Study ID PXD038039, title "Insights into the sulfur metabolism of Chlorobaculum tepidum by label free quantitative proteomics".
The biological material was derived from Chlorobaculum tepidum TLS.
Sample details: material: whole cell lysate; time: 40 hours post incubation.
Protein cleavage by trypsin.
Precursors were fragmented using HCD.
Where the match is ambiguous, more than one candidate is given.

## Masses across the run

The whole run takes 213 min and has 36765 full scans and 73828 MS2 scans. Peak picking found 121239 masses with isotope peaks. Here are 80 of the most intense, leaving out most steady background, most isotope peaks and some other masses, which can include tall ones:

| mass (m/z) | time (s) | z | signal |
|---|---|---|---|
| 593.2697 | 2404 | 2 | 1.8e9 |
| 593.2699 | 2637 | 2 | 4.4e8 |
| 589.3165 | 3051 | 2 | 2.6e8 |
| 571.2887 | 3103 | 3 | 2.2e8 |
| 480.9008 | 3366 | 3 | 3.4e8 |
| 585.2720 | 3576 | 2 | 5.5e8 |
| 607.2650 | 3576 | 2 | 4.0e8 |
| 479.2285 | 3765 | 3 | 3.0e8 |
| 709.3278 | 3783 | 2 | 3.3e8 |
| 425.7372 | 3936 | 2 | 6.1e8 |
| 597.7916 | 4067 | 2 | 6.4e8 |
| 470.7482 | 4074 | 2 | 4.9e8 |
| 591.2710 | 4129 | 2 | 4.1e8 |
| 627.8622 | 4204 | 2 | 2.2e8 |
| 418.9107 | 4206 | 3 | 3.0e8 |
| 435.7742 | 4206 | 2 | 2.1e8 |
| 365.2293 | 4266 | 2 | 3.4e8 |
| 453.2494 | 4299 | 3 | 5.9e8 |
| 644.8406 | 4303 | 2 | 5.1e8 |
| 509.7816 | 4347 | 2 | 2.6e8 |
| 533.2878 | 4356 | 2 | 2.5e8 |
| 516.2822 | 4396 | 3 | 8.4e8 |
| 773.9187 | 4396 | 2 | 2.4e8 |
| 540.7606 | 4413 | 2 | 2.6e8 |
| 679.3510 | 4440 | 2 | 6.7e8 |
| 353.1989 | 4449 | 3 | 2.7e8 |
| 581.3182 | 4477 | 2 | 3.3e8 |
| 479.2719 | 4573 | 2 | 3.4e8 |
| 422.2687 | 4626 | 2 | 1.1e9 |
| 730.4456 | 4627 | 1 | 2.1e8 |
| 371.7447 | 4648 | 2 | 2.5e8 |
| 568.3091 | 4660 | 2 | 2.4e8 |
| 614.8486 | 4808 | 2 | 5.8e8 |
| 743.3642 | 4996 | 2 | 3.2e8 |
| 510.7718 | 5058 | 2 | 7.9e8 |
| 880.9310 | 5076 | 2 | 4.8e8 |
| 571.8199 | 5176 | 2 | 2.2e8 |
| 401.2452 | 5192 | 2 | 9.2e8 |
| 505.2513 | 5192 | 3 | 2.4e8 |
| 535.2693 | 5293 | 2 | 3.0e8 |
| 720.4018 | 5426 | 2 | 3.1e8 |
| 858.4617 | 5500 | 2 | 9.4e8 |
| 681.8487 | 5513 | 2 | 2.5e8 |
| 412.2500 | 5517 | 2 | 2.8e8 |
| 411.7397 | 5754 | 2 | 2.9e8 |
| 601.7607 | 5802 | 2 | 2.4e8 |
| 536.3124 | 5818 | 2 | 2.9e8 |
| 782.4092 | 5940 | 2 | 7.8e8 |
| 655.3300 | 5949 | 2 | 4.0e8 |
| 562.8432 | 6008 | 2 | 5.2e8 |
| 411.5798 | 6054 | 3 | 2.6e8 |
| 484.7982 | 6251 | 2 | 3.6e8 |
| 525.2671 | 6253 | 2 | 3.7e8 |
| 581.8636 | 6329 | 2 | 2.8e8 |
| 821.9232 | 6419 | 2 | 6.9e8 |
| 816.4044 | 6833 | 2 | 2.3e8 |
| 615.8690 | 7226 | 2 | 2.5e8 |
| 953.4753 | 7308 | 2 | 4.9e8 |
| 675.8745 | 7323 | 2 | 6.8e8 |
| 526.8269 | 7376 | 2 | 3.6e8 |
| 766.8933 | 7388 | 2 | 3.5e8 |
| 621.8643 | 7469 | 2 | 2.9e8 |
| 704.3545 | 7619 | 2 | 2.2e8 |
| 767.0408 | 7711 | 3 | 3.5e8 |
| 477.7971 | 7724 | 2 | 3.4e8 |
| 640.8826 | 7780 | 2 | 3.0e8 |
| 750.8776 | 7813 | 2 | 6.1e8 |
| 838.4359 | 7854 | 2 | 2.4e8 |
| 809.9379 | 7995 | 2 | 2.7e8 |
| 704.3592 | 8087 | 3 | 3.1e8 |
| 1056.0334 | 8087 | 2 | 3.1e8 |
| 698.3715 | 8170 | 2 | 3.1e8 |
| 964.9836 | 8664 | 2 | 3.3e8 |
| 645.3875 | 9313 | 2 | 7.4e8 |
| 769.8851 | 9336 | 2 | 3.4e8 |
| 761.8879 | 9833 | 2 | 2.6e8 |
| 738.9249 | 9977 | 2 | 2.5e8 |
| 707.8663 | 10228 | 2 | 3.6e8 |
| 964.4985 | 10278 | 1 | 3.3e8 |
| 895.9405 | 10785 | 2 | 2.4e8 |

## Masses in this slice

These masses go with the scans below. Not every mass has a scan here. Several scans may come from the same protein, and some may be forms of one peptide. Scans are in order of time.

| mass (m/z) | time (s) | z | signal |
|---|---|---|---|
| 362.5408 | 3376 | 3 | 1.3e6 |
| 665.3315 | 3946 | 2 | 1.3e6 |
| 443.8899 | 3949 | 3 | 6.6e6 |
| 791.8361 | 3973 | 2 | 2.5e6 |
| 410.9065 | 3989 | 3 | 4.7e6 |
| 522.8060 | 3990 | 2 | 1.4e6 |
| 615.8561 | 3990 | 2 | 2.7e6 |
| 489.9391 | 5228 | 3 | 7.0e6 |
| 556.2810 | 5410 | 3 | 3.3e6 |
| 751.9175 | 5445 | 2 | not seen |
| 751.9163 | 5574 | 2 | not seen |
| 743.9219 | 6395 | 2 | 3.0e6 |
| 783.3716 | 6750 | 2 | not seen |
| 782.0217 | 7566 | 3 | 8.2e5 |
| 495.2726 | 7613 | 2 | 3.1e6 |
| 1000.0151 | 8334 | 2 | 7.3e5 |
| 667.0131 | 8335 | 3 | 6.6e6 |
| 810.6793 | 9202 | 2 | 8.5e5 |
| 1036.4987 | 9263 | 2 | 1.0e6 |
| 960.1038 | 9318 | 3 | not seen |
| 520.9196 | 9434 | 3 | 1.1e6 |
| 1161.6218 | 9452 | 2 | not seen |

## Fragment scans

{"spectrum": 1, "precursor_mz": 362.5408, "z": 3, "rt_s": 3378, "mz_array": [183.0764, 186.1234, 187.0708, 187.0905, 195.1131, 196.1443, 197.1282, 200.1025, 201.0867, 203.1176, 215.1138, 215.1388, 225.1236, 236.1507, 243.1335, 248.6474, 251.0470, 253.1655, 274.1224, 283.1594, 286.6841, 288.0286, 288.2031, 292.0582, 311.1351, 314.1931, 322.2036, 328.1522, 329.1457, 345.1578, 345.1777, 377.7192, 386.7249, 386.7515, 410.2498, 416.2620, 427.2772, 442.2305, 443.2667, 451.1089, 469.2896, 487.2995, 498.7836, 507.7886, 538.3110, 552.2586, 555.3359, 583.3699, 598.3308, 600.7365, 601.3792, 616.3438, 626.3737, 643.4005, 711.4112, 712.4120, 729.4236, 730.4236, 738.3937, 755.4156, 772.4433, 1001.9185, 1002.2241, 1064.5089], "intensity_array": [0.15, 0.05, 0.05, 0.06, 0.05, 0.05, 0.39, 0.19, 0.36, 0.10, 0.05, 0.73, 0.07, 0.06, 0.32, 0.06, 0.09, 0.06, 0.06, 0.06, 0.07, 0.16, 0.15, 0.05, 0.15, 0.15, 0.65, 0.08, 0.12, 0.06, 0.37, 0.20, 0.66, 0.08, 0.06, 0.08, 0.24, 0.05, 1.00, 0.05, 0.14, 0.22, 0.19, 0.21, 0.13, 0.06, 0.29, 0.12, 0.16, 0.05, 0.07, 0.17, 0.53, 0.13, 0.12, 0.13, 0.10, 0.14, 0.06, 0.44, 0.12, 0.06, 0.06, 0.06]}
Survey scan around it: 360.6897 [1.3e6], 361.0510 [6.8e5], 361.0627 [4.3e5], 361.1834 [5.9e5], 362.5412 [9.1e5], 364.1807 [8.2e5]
Annotation: b2-H2O (183.08); int AQ (200.10); b2 (201.09); int EI-CO (215.14); int EI-H2O (225.12); int EI (243.13); y4^2+ (286.68); int EAQ-H2O (311.14); y2-NH3 (314.19); y5^2+ (322.20); int EAQ (329.15); y6-H2O^2+ (377.72); y6^2+ (386.72); y3-NH3 (427.28); int IEAQ (442.23); y7^2+ (443.27); int AQLR (469.29); y8-H2O^2+ (498.78); y8^2+ (507.79); y4-NH3 (555.34); y5-NH3 (626.37); y5 (643.40); y6-NH3 (755.42); y6 (772.44)
Proposed sequence: AEIEAQLRR (99%)

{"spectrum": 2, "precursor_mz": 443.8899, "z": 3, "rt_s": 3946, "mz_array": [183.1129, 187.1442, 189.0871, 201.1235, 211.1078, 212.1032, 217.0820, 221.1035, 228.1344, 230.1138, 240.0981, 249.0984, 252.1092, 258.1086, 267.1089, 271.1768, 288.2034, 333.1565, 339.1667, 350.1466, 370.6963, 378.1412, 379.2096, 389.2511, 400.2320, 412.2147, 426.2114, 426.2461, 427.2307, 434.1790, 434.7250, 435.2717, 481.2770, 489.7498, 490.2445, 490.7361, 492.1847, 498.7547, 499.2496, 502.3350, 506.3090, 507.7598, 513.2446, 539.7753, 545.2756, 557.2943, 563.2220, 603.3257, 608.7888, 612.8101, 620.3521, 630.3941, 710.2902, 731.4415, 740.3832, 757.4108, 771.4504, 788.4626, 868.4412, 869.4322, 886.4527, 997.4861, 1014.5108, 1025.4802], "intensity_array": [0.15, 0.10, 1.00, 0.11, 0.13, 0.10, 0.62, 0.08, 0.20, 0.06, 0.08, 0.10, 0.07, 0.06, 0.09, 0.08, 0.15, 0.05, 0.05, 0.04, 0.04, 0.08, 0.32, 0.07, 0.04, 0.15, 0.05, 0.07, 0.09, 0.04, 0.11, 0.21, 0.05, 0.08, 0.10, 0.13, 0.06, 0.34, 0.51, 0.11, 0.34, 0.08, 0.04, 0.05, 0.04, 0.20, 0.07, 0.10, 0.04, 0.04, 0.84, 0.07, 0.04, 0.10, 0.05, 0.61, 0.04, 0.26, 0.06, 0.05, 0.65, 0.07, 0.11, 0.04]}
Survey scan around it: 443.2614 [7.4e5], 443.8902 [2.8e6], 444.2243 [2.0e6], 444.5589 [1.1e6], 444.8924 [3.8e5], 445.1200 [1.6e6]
Annotation: a2 (189.09); b2 (217.08); int VQ (228.13); int QE-CO (230.11); int QE-H2O (240.10); int EH-H2O (249.10); int HN (252.11); int QE (258.11); int EH (267.11); y2-NH3 (271.18); y2 (288.20); int NAF (333.16); y6-NH3^2+ (370.70); y6^2+ (379.21); y7-H2O^2+ (434.73); y3 (435.27); y8-H2O^2+ (498.75); y8-NH3^2+ (499.25); y4 (506.31); y8^2+ (507.76); y9^2+ (557.29); y5-NH3 (603.33); y10-H2O^2+ (612.81); y5 (620.35); y6-NH3 (740.38); y6 (757.41); y7-H2O (868.44); y7-NH3 (869.43); y7 (886.45); y8-NH3 (997.49); y8 (1014.51)
Proposed sequence: SEVQEHNAFLR (99%)

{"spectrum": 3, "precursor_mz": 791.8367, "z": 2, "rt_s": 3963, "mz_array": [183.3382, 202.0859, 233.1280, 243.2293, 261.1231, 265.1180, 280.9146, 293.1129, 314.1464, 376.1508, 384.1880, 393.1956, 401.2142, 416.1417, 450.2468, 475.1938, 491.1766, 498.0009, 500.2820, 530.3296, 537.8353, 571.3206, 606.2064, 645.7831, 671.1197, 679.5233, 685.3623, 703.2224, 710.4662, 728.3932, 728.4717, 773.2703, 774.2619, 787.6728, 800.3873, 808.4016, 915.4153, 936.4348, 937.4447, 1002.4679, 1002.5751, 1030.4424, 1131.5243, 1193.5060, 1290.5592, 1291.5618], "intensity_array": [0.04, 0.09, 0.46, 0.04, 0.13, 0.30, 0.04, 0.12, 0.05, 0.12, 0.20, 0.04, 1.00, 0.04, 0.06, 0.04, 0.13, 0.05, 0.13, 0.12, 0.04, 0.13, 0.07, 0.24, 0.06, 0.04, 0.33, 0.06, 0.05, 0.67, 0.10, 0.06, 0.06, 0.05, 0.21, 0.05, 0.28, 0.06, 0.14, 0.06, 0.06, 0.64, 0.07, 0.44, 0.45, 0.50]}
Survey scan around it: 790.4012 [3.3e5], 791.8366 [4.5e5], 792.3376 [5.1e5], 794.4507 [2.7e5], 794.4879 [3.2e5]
Annotation: int PY-CO (233.13); int PY (261.12); a2 (265.12); b2 (293.11); int PYD (376.15); y3-NH3 (384.19); y3 (401.21); int DDNA (416.14); int PYDD (491.18); y4 (500.28); y5 (571.32); int PYDDD (606.21); y11^2+ (645.78); y6 (685.36); y7 (800.39); y8 (915.42); y9 (1030.44); y10 (1193.51); y11 (1290.56); y11 isotope (1291.56)
Proposed sequence: YEPYDDDNAVPER (99%)

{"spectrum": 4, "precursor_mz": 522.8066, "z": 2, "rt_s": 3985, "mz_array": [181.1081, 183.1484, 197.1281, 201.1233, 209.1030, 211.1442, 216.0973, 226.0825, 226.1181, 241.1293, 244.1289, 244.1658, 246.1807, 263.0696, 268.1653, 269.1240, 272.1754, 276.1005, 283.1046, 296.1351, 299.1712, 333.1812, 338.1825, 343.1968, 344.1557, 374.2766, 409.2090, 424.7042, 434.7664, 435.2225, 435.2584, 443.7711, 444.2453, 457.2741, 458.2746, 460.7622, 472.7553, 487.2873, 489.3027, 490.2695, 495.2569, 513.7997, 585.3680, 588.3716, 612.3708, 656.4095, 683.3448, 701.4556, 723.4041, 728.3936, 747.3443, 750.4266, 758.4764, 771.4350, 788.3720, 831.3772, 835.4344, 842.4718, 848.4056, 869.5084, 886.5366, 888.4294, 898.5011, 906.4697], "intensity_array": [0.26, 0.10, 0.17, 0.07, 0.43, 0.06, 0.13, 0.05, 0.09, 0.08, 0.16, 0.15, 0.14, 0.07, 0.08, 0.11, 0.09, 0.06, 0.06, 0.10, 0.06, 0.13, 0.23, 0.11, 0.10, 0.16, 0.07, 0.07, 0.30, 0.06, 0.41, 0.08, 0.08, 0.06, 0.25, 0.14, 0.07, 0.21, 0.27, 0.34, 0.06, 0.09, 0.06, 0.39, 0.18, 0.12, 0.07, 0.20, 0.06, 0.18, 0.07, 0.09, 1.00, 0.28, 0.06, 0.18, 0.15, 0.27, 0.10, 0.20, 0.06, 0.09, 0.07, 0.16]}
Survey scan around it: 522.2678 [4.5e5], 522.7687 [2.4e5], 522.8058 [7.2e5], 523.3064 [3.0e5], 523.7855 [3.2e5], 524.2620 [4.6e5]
Annotation: y2 (246.18); b3-H2O (269.12); int QGL (299.17); int VDK (343.20); b4 (344.16); y3 (374.28); y8-H2O^2+ (434.77); y8-NH3^2+ (435.26); y8^2+ (443.77); y9^2+ (487.29); y4 (489.30); parent-H2O^2+ (513.80); y5 (588.37); y6 (701.46); y7 (758.48); y8-NH3 (869.51); y8 (886.54); b9 (898.50)
Proposed sequence: ASQGLVDKVK (99%)

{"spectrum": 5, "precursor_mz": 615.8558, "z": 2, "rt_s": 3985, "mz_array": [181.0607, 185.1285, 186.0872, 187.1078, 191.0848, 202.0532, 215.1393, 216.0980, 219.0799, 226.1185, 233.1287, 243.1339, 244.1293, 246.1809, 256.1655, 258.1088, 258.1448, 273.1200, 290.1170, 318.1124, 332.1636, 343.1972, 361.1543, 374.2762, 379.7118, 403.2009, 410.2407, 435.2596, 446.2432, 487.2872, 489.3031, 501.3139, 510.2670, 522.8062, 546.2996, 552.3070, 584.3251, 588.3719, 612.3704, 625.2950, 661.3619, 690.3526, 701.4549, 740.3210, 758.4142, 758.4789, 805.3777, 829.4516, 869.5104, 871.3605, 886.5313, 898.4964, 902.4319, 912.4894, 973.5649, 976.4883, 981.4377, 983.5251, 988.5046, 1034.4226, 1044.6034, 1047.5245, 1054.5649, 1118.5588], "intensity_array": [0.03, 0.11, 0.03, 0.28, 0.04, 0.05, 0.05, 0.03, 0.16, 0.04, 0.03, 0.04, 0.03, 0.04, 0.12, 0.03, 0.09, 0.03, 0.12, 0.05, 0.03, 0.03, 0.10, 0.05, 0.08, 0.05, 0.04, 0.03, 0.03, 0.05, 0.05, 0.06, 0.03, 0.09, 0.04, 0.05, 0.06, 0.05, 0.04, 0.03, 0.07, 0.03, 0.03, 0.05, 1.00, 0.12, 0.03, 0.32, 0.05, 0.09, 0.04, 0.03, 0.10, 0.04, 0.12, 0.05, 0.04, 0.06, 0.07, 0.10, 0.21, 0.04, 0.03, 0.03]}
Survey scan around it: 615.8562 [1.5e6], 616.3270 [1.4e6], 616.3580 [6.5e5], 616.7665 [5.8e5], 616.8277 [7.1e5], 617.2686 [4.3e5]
Against scan 4, the neutral mass is about 186.10 Da heavier. The two peak together, so the shorter may have broken off the longer in the ion source. Recurring here: scan 4's y2, y3, y4, y5, y6, y7, y8 and y9^2+.
Annotation: b2 (187.11); y2 (246.18); b3 (258.14); int SQG (273.12); int VDK (343.20); y3 (374.28); y8-NH3^2+ (435.26); y9^2+ (487.29); y4 (489.30); y10^2+ (522.81); y5 (588.37); y6 (701.45); y7 (758.48); y8-NH3 (869.51); y8 (886.53); y9 (973.56); y10 (1044.60)
Proposed sequence: SVASQGLVDKVK (99%)

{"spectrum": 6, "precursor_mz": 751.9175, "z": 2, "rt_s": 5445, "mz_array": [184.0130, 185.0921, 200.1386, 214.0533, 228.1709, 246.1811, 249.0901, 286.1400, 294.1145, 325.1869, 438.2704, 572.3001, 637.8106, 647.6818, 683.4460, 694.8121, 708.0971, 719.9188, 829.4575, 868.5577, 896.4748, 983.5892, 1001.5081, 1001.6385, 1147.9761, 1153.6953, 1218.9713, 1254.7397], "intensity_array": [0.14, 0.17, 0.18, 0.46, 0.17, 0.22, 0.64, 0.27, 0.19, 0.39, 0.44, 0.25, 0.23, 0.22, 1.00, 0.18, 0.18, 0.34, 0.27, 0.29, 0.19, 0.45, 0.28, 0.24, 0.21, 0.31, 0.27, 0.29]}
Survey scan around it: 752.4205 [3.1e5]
Annotation: b2-CH4SO (185.09); y2-H2O (228.17); y2 (246.18); b2 (249.09); b3-CH4SO (286.14); int PLN (325.19); int PLNI (438.27); y6 (683.45); parent-CH4SO^2+ (719.92); y8 (868.56); y9 (983.59); y11 (1153.70); y12 (1254.74)
Proposed sequence: TM(ox)TGLDGKPLNIVK (90%)

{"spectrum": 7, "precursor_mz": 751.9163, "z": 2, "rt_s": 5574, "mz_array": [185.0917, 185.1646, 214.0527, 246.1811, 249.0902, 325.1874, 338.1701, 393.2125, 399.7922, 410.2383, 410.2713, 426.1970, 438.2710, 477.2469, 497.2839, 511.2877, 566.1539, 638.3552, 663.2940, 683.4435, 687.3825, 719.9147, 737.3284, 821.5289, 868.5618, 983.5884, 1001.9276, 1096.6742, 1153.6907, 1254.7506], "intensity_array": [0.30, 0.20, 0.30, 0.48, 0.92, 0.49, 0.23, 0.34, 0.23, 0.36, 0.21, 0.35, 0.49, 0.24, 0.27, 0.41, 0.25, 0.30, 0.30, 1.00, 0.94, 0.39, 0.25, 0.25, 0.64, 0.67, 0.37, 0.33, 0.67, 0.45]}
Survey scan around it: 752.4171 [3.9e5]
Same precursor as scan 6, but 2 min later. Recurring here: that scan's b2, y2, y6, y8, y9, y11 and y12.
Annotation: b2-CH4SO (185.09); y2 (246.18); b2 (249.09); int PLN (325.19); int PLNI (438.27); y6 (683.44); parent-CH4SO^2+ (719.91); y8 (868.56); y9 (983.59); y10 (1096.67); y11 (1153.69); y12 (1254.75)
Proposed sequence: TM(ox)TGLDGKPLNIVK (99%)

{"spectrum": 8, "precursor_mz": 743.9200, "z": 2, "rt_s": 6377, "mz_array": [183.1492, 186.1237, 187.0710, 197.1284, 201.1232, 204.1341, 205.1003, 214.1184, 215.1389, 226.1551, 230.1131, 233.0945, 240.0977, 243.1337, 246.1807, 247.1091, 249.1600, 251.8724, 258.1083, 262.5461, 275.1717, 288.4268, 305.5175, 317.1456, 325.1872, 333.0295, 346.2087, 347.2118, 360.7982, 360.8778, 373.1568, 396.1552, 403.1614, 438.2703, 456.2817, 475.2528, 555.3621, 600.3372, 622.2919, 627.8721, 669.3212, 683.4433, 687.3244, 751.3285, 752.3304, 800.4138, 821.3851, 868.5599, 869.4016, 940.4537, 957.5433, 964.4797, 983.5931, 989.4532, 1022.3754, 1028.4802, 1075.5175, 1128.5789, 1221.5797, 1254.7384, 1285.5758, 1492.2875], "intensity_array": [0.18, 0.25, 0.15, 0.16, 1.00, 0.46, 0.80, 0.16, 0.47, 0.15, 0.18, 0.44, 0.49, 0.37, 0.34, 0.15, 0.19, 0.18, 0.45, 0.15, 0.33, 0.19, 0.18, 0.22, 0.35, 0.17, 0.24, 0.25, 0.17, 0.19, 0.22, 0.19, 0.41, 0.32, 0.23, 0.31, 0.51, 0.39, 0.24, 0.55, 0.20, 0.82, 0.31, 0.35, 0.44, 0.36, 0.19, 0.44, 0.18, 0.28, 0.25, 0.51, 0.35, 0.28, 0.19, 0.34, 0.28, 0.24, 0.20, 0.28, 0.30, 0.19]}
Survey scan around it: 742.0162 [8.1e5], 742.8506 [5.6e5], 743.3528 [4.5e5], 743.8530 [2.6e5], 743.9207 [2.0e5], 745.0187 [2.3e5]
Compared with scan 7, the neutral mass is about 15.99 Da lighter. The peaks in common include scan 7's y2, y6, y8, y9 and y12. Shifted by that mass: that scan's b2 to 233.09.
Annotation: a2 (205.10); b2 (233.09); y2 (246.18); int PLN (325.19); b4-H2O (373.16); int PLNI (438.27); y4-NH3 (456.28); y12^2+ (627.87); y6 (683.44); y8 (868.56); y9 (983.59); b11 (1128.58); y12 (1254.74)
Proposed sequence: TMTGLDGKPLNIVK (90%)
Looks chimeric with: TVEQYIEM(ox)EAAGK (2+, m/z 742.85): b2 (201.12); y2 (204.13); y3 (275.17); y4 (346.21); y5 (475.25); y7 (751.33)

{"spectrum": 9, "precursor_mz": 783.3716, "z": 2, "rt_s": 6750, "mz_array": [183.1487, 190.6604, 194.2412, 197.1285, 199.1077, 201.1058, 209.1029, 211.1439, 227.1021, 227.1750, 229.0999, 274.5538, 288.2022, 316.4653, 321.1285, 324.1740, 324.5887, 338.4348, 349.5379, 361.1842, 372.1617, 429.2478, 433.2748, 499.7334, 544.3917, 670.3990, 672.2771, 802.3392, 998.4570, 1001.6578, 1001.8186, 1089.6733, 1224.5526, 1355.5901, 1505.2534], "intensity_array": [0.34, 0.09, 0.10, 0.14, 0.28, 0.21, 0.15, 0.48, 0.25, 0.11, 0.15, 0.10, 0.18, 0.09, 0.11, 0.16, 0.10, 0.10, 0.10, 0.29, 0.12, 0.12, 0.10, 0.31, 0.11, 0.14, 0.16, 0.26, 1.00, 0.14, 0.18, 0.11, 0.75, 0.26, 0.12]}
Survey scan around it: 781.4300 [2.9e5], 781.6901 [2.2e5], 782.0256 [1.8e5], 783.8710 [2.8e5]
Annotation: a2 (183.15); int PV (197.13); int PE-CO (199.11); int PM-CO (201.11); b2 (211.14); int PE (227.10); int PM (229.10); b3-H2O (324.17); y3 (361.18); y8^2+ (499.73); y6 (802.34); y8 (998.46); y10 (1224.55); y11 (1355.59)
Proposed sequence: LPMPEPVYYDGER (90%)

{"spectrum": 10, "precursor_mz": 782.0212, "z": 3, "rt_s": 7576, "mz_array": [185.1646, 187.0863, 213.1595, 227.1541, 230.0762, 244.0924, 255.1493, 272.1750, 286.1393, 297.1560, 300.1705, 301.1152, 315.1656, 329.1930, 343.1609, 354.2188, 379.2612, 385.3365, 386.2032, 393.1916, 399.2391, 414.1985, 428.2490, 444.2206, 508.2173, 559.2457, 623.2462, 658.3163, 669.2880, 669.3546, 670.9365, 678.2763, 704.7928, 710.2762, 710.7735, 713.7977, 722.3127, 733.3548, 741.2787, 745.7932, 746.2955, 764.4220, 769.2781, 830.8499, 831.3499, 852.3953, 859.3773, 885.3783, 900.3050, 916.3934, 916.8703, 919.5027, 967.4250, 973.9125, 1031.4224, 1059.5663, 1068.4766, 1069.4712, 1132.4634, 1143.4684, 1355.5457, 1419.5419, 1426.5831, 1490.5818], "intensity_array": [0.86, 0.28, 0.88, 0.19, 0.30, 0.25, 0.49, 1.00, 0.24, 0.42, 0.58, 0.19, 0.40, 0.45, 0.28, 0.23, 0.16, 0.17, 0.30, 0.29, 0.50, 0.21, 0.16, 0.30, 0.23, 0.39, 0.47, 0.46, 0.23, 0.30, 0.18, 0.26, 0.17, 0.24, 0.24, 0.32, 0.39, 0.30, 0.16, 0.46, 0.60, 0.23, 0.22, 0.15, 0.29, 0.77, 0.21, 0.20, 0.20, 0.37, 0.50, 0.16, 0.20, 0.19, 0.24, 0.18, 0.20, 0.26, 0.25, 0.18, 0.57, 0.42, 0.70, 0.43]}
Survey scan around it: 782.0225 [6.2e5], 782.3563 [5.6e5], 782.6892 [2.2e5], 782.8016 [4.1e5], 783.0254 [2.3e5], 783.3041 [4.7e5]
Annotation: a2 (185.16); b2 (213.16); int GDG (230.08); int AGD (244.09); int LGD (286.14); y3-CH4SO (329.19); int LGDG (343.16); y3 (393.19); b3 (399.24); y4-CH4SO (444.22); y4 (508.22); y5-CH4SO (559.25); y5 (623.25); y6-CH4SO (658.32); y13-CH4SO^2+ (678.28); y13^2+ (710.28); y13^2+ isotope (710.77); y14-CH4SO^2+ (713.80); y6 (722.31); y14^2+ (745.79); y14^2+ isotope (746.30); y16^2+ (830.85); y16^2+ isotope (831.35); y8-CH4SO (852.40); y7 (859.38); y8 (916.39); y18^2+ (916.87); b19-H2O^2+ (967.43); y9 (1031.42); y10-CH4SO (1068.48); y10-CH4SO isotope (1069.47); y10 (1132.46); y13-CH4SO (1355.55); y13 (1419.54); y14-CH4SO (1426.58); y14 (1490.58)
Proposed sequence: VLWLGDGIAGDDTDGHVDDM(ox)AR (99%)

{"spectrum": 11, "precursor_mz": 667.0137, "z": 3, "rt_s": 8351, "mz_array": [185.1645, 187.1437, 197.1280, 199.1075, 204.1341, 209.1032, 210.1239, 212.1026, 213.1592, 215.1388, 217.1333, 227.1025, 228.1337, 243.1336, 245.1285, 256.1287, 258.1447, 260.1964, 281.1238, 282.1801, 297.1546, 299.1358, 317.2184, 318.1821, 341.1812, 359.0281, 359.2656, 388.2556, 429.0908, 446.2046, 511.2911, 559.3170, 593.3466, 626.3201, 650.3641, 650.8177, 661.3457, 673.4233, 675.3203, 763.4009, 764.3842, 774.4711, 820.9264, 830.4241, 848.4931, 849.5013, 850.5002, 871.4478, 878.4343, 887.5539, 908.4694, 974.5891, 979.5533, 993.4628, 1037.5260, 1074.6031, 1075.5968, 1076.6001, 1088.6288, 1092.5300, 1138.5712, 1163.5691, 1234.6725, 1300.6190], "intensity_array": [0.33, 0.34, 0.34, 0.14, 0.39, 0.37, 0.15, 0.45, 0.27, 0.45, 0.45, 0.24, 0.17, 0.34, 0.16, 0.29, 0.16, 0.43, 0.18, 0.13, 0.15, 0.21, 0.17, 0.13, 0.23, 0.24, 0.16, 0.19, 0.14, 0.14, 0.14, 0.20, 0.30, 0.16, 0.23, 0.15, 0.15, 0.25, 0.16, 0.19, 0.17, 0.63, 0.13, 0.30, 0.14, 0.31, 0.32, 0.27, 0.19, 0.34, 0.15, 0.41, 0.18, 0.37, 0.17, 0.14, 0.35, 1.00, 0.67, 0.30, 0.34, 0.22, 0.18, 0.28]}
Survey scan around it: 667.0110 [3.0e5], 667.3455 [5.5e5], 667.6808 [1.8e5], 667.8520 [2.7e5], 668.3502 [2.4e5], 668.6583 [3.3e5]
Annotation: y2 (204.13); b3 (258.14); y3 (317.22); b4-H2O (341.18); y4 (388.26); y6 (559.32); y13^2+ (650.82); y15^2+ (764.38); y16^2+ (820.93); y17^2+ (871.45); y9 (878.43); y10 (993.46); y11 (1092.53); y12 (1163.57); y13 (1300.62)
Proposed sequence: SGITLVQHAVDDGFGNAIGK (99%)

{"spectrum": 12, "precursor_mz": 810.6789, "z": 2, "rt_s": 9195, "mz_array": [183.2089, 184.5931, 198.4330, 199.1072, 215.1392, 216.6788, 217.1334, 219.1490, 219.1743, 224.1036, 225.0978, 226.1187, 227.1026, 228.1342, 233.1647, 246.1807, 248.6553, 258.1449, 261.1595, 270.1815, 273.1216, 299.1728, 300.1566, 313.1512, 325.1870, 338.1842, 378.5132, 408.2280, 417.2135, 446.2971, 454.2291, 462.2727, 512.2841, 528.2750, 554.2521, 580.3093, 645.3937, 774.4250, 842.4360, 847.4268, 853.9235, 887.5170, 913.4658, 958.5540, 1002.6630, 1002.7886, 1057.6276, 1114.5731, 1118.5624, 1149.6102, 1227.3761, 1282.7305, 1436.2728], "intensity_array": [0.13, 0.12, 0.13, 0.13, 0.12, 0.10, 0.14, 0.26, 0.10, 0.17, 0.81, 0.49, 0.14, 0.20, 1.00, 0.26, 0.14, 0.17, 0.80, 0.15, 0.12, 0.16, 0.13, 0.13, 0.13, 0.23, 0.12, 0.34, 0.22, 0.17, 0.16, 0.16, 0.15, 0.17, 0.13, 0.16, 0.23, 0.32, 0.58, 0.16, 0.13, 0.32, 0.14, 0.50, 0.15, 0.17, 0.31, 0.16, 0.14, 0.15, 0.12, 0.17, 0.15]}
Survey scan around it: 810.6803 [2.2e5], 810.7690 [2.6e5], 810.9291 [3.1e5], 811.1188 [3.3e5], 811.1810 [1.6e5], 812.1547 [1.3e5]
Annotation: -
Proposed sequence: unassigned
Some peaks fit a peptide that may have been co-isolated: IFFVANKVDNPQVALEAQSLVK (3+, m/z 810.78): y2 (246.18); b2 (261.16); b3 (408.23); y4 (446.30); y6 (645.39); y8 (887.52); y9 (958.55); y10 (1057.63); y12 (1282.73)

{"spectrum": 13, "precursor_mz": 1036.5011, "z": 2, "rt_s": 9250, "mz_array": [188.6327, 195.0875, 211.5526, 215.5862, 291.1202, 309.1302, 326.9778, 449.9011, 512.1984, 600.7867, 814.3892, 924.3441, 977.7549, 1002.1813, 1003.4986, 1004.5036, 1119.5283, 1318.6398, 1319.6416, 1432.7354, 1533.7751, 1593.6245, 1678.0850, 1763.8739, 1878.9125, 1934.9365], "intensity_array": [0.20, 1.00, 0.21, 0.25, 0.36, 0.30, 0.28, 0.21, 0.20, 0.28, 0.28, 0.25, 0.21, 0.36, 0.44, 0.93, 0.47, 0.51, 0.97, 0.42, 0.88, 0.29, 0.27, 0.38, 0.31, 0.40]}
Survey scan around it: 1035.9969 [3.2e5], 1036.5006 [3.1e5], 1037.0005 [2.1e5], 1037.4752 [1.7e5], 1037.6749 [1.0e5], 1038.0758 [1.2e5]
Annotation: -
Proposed sequence: no confident match

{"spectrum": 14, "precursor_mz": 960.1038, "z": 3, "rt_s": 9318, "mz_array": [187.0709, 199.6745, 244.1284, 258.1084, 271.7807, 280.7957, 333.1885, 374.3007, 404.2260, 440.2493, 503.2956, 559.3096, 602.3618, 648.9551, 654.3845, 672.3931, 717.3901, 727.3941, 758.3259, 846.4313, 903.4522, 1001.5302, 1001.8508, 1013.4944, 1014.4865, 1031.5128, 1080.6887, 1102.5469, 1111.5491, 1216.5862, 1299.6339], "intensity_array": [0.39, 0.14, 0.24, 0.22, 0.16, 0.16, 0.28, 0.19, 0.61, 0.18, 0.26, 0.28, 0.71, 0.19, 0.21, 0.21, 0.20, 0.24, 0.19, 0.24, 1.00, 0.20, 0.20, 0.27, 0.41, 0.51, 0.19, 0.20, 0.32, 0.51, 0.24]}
Annotation: -
Proposed sequence: no reliable match
Some peaks fit a peptide that may have been co-isolated: DAATGDNIFYGEFLM(ox)NAQGEDVVAGTR (3+, m/z 959.77): b2 (187.07); b3 (258.11); y3 (333.19); y4 (404.23); y5 (503.30); y6 (602.36); y7 (717.39); y8 (846.43); y9 (903.45); y10 (1031.51); y11 (1102.55); y12 (1216.59)

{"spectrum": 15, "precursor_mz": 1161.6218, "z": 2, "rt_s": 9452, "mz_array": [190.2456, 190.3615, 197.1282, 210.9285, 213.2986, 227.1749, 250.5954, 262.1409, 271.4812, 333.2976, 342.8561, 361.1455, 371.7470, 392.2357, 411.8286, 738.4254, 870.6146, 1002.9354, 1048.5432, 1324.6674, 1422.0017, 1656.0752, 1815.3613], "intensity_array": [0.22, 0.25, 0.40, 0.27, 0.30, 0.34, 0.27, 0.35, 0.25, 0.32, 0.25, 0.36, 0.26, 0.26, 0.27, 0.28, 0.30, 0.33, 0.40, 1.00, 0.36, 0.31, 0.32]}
Annotation: -
Proposed sequence: no reliable match

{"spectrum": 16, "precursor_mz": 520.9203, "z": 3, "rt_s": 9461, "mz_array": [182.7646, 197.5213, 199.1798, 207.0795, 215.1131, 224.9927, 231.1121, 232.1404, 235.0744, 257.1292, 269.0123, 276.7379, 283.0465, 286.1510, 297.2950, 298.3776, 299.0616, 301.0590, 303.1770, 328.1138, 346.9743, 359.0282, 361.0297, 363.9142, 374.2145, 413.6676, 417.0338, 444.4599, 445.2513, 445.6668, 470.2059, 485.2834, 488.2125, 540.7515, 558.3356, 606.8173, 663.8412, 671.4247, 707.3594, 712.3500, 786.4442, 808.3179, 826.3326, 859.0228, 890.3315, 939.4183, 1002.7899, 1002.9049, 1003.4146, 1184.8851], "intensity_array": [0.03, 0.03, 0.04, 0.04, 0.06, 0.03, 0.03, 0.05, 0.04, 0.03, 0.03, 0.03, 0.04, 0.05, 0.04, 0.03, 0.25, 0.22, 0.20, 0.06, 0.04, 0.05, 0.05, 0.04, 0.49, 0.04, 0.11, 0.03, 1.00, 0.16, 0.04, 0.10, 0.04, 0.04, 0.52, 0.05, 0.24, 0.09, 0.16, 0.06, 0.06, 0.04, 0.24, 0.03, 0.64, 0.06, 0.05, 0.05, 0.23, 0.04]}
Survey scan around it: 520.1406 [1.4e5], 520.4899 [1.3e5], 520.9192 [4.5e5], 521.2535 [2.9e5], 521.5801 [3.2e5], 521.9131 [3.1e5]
Annotation: -
Proposed sequence: no confident match

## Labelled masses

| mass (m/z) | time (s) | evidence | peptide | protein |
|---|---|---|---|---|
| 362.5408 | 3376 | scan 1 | AEIEAQLRR | Agmatine deiminase (Q8KCB6) |
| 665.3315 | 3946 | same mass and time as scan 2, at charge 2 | SEVQEHNAFLR | bchK |
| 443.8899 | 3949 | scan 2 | SEVQEHNAFLR | bchK |
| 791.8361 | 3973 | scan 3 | YEPYDDDNAVPER | Agmatine deiminase (Q8KCB6) |
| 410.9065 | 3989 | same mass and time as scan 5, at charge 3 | SVASQGLVDKVK | bchK |
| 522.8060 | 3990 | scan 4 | ASQGLVDKVK | bchK |
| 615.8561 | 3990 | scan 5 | SVASQGLVDKVK | bchK |
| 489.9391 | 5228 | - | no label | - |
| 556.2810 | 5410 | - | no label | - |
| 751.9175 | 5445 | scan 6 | TM(ox)TGLDGKPLNIVK | Agmatine deiminase (Q8KCB6) |
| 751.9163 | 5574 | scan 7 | TM(ox)TGLDGKPLNIVK | Agmatine deiminase (Q8KCB6) |
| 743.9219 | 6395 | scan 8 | TMTGLDGKPLNIVK | Agmatine deiminase (Q8KCB6) |
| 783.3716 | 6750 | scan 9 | LPMPEPVYYDGER | Agmatine deiminase (Q8KCB6) |
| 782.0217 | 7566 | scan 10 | VLWLGDGIAGDDTDGHVDDM(ox)AR | Agmatine deiminase (Q8KCB6) |
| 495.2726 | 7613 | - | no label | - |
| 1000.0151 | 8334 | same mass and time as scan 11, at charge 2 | SGITLVQHAVDDGFGNAIGK | bchK |
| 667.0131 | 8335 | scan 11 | SGITLVQHAVDDGFGNAIGK | bchK |
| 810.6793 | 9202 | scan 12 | no label | - |
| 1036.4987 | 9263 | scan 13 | no label | - |
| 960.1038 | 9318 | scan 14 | no label | - |
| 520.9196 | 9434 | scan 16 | no label | - |
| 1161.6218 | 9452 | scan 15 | no label | - |

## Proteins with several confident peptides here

- Scans 1, 3, 6, 7, 8, 9 and 10: 5 peptides of Agmatine deiminase (CT1508, Q8KCB6). These scans cover residues 127-139, 187-195, 202-223 and 255-281 of its 347 residues.
- Scans 2, 4, 5 and 11: 4 peptides of Bacteriochlorophyll c synthase (bchK, Q8KB06). These scans cover residues 29-40 and 303-333 of its 358 residues.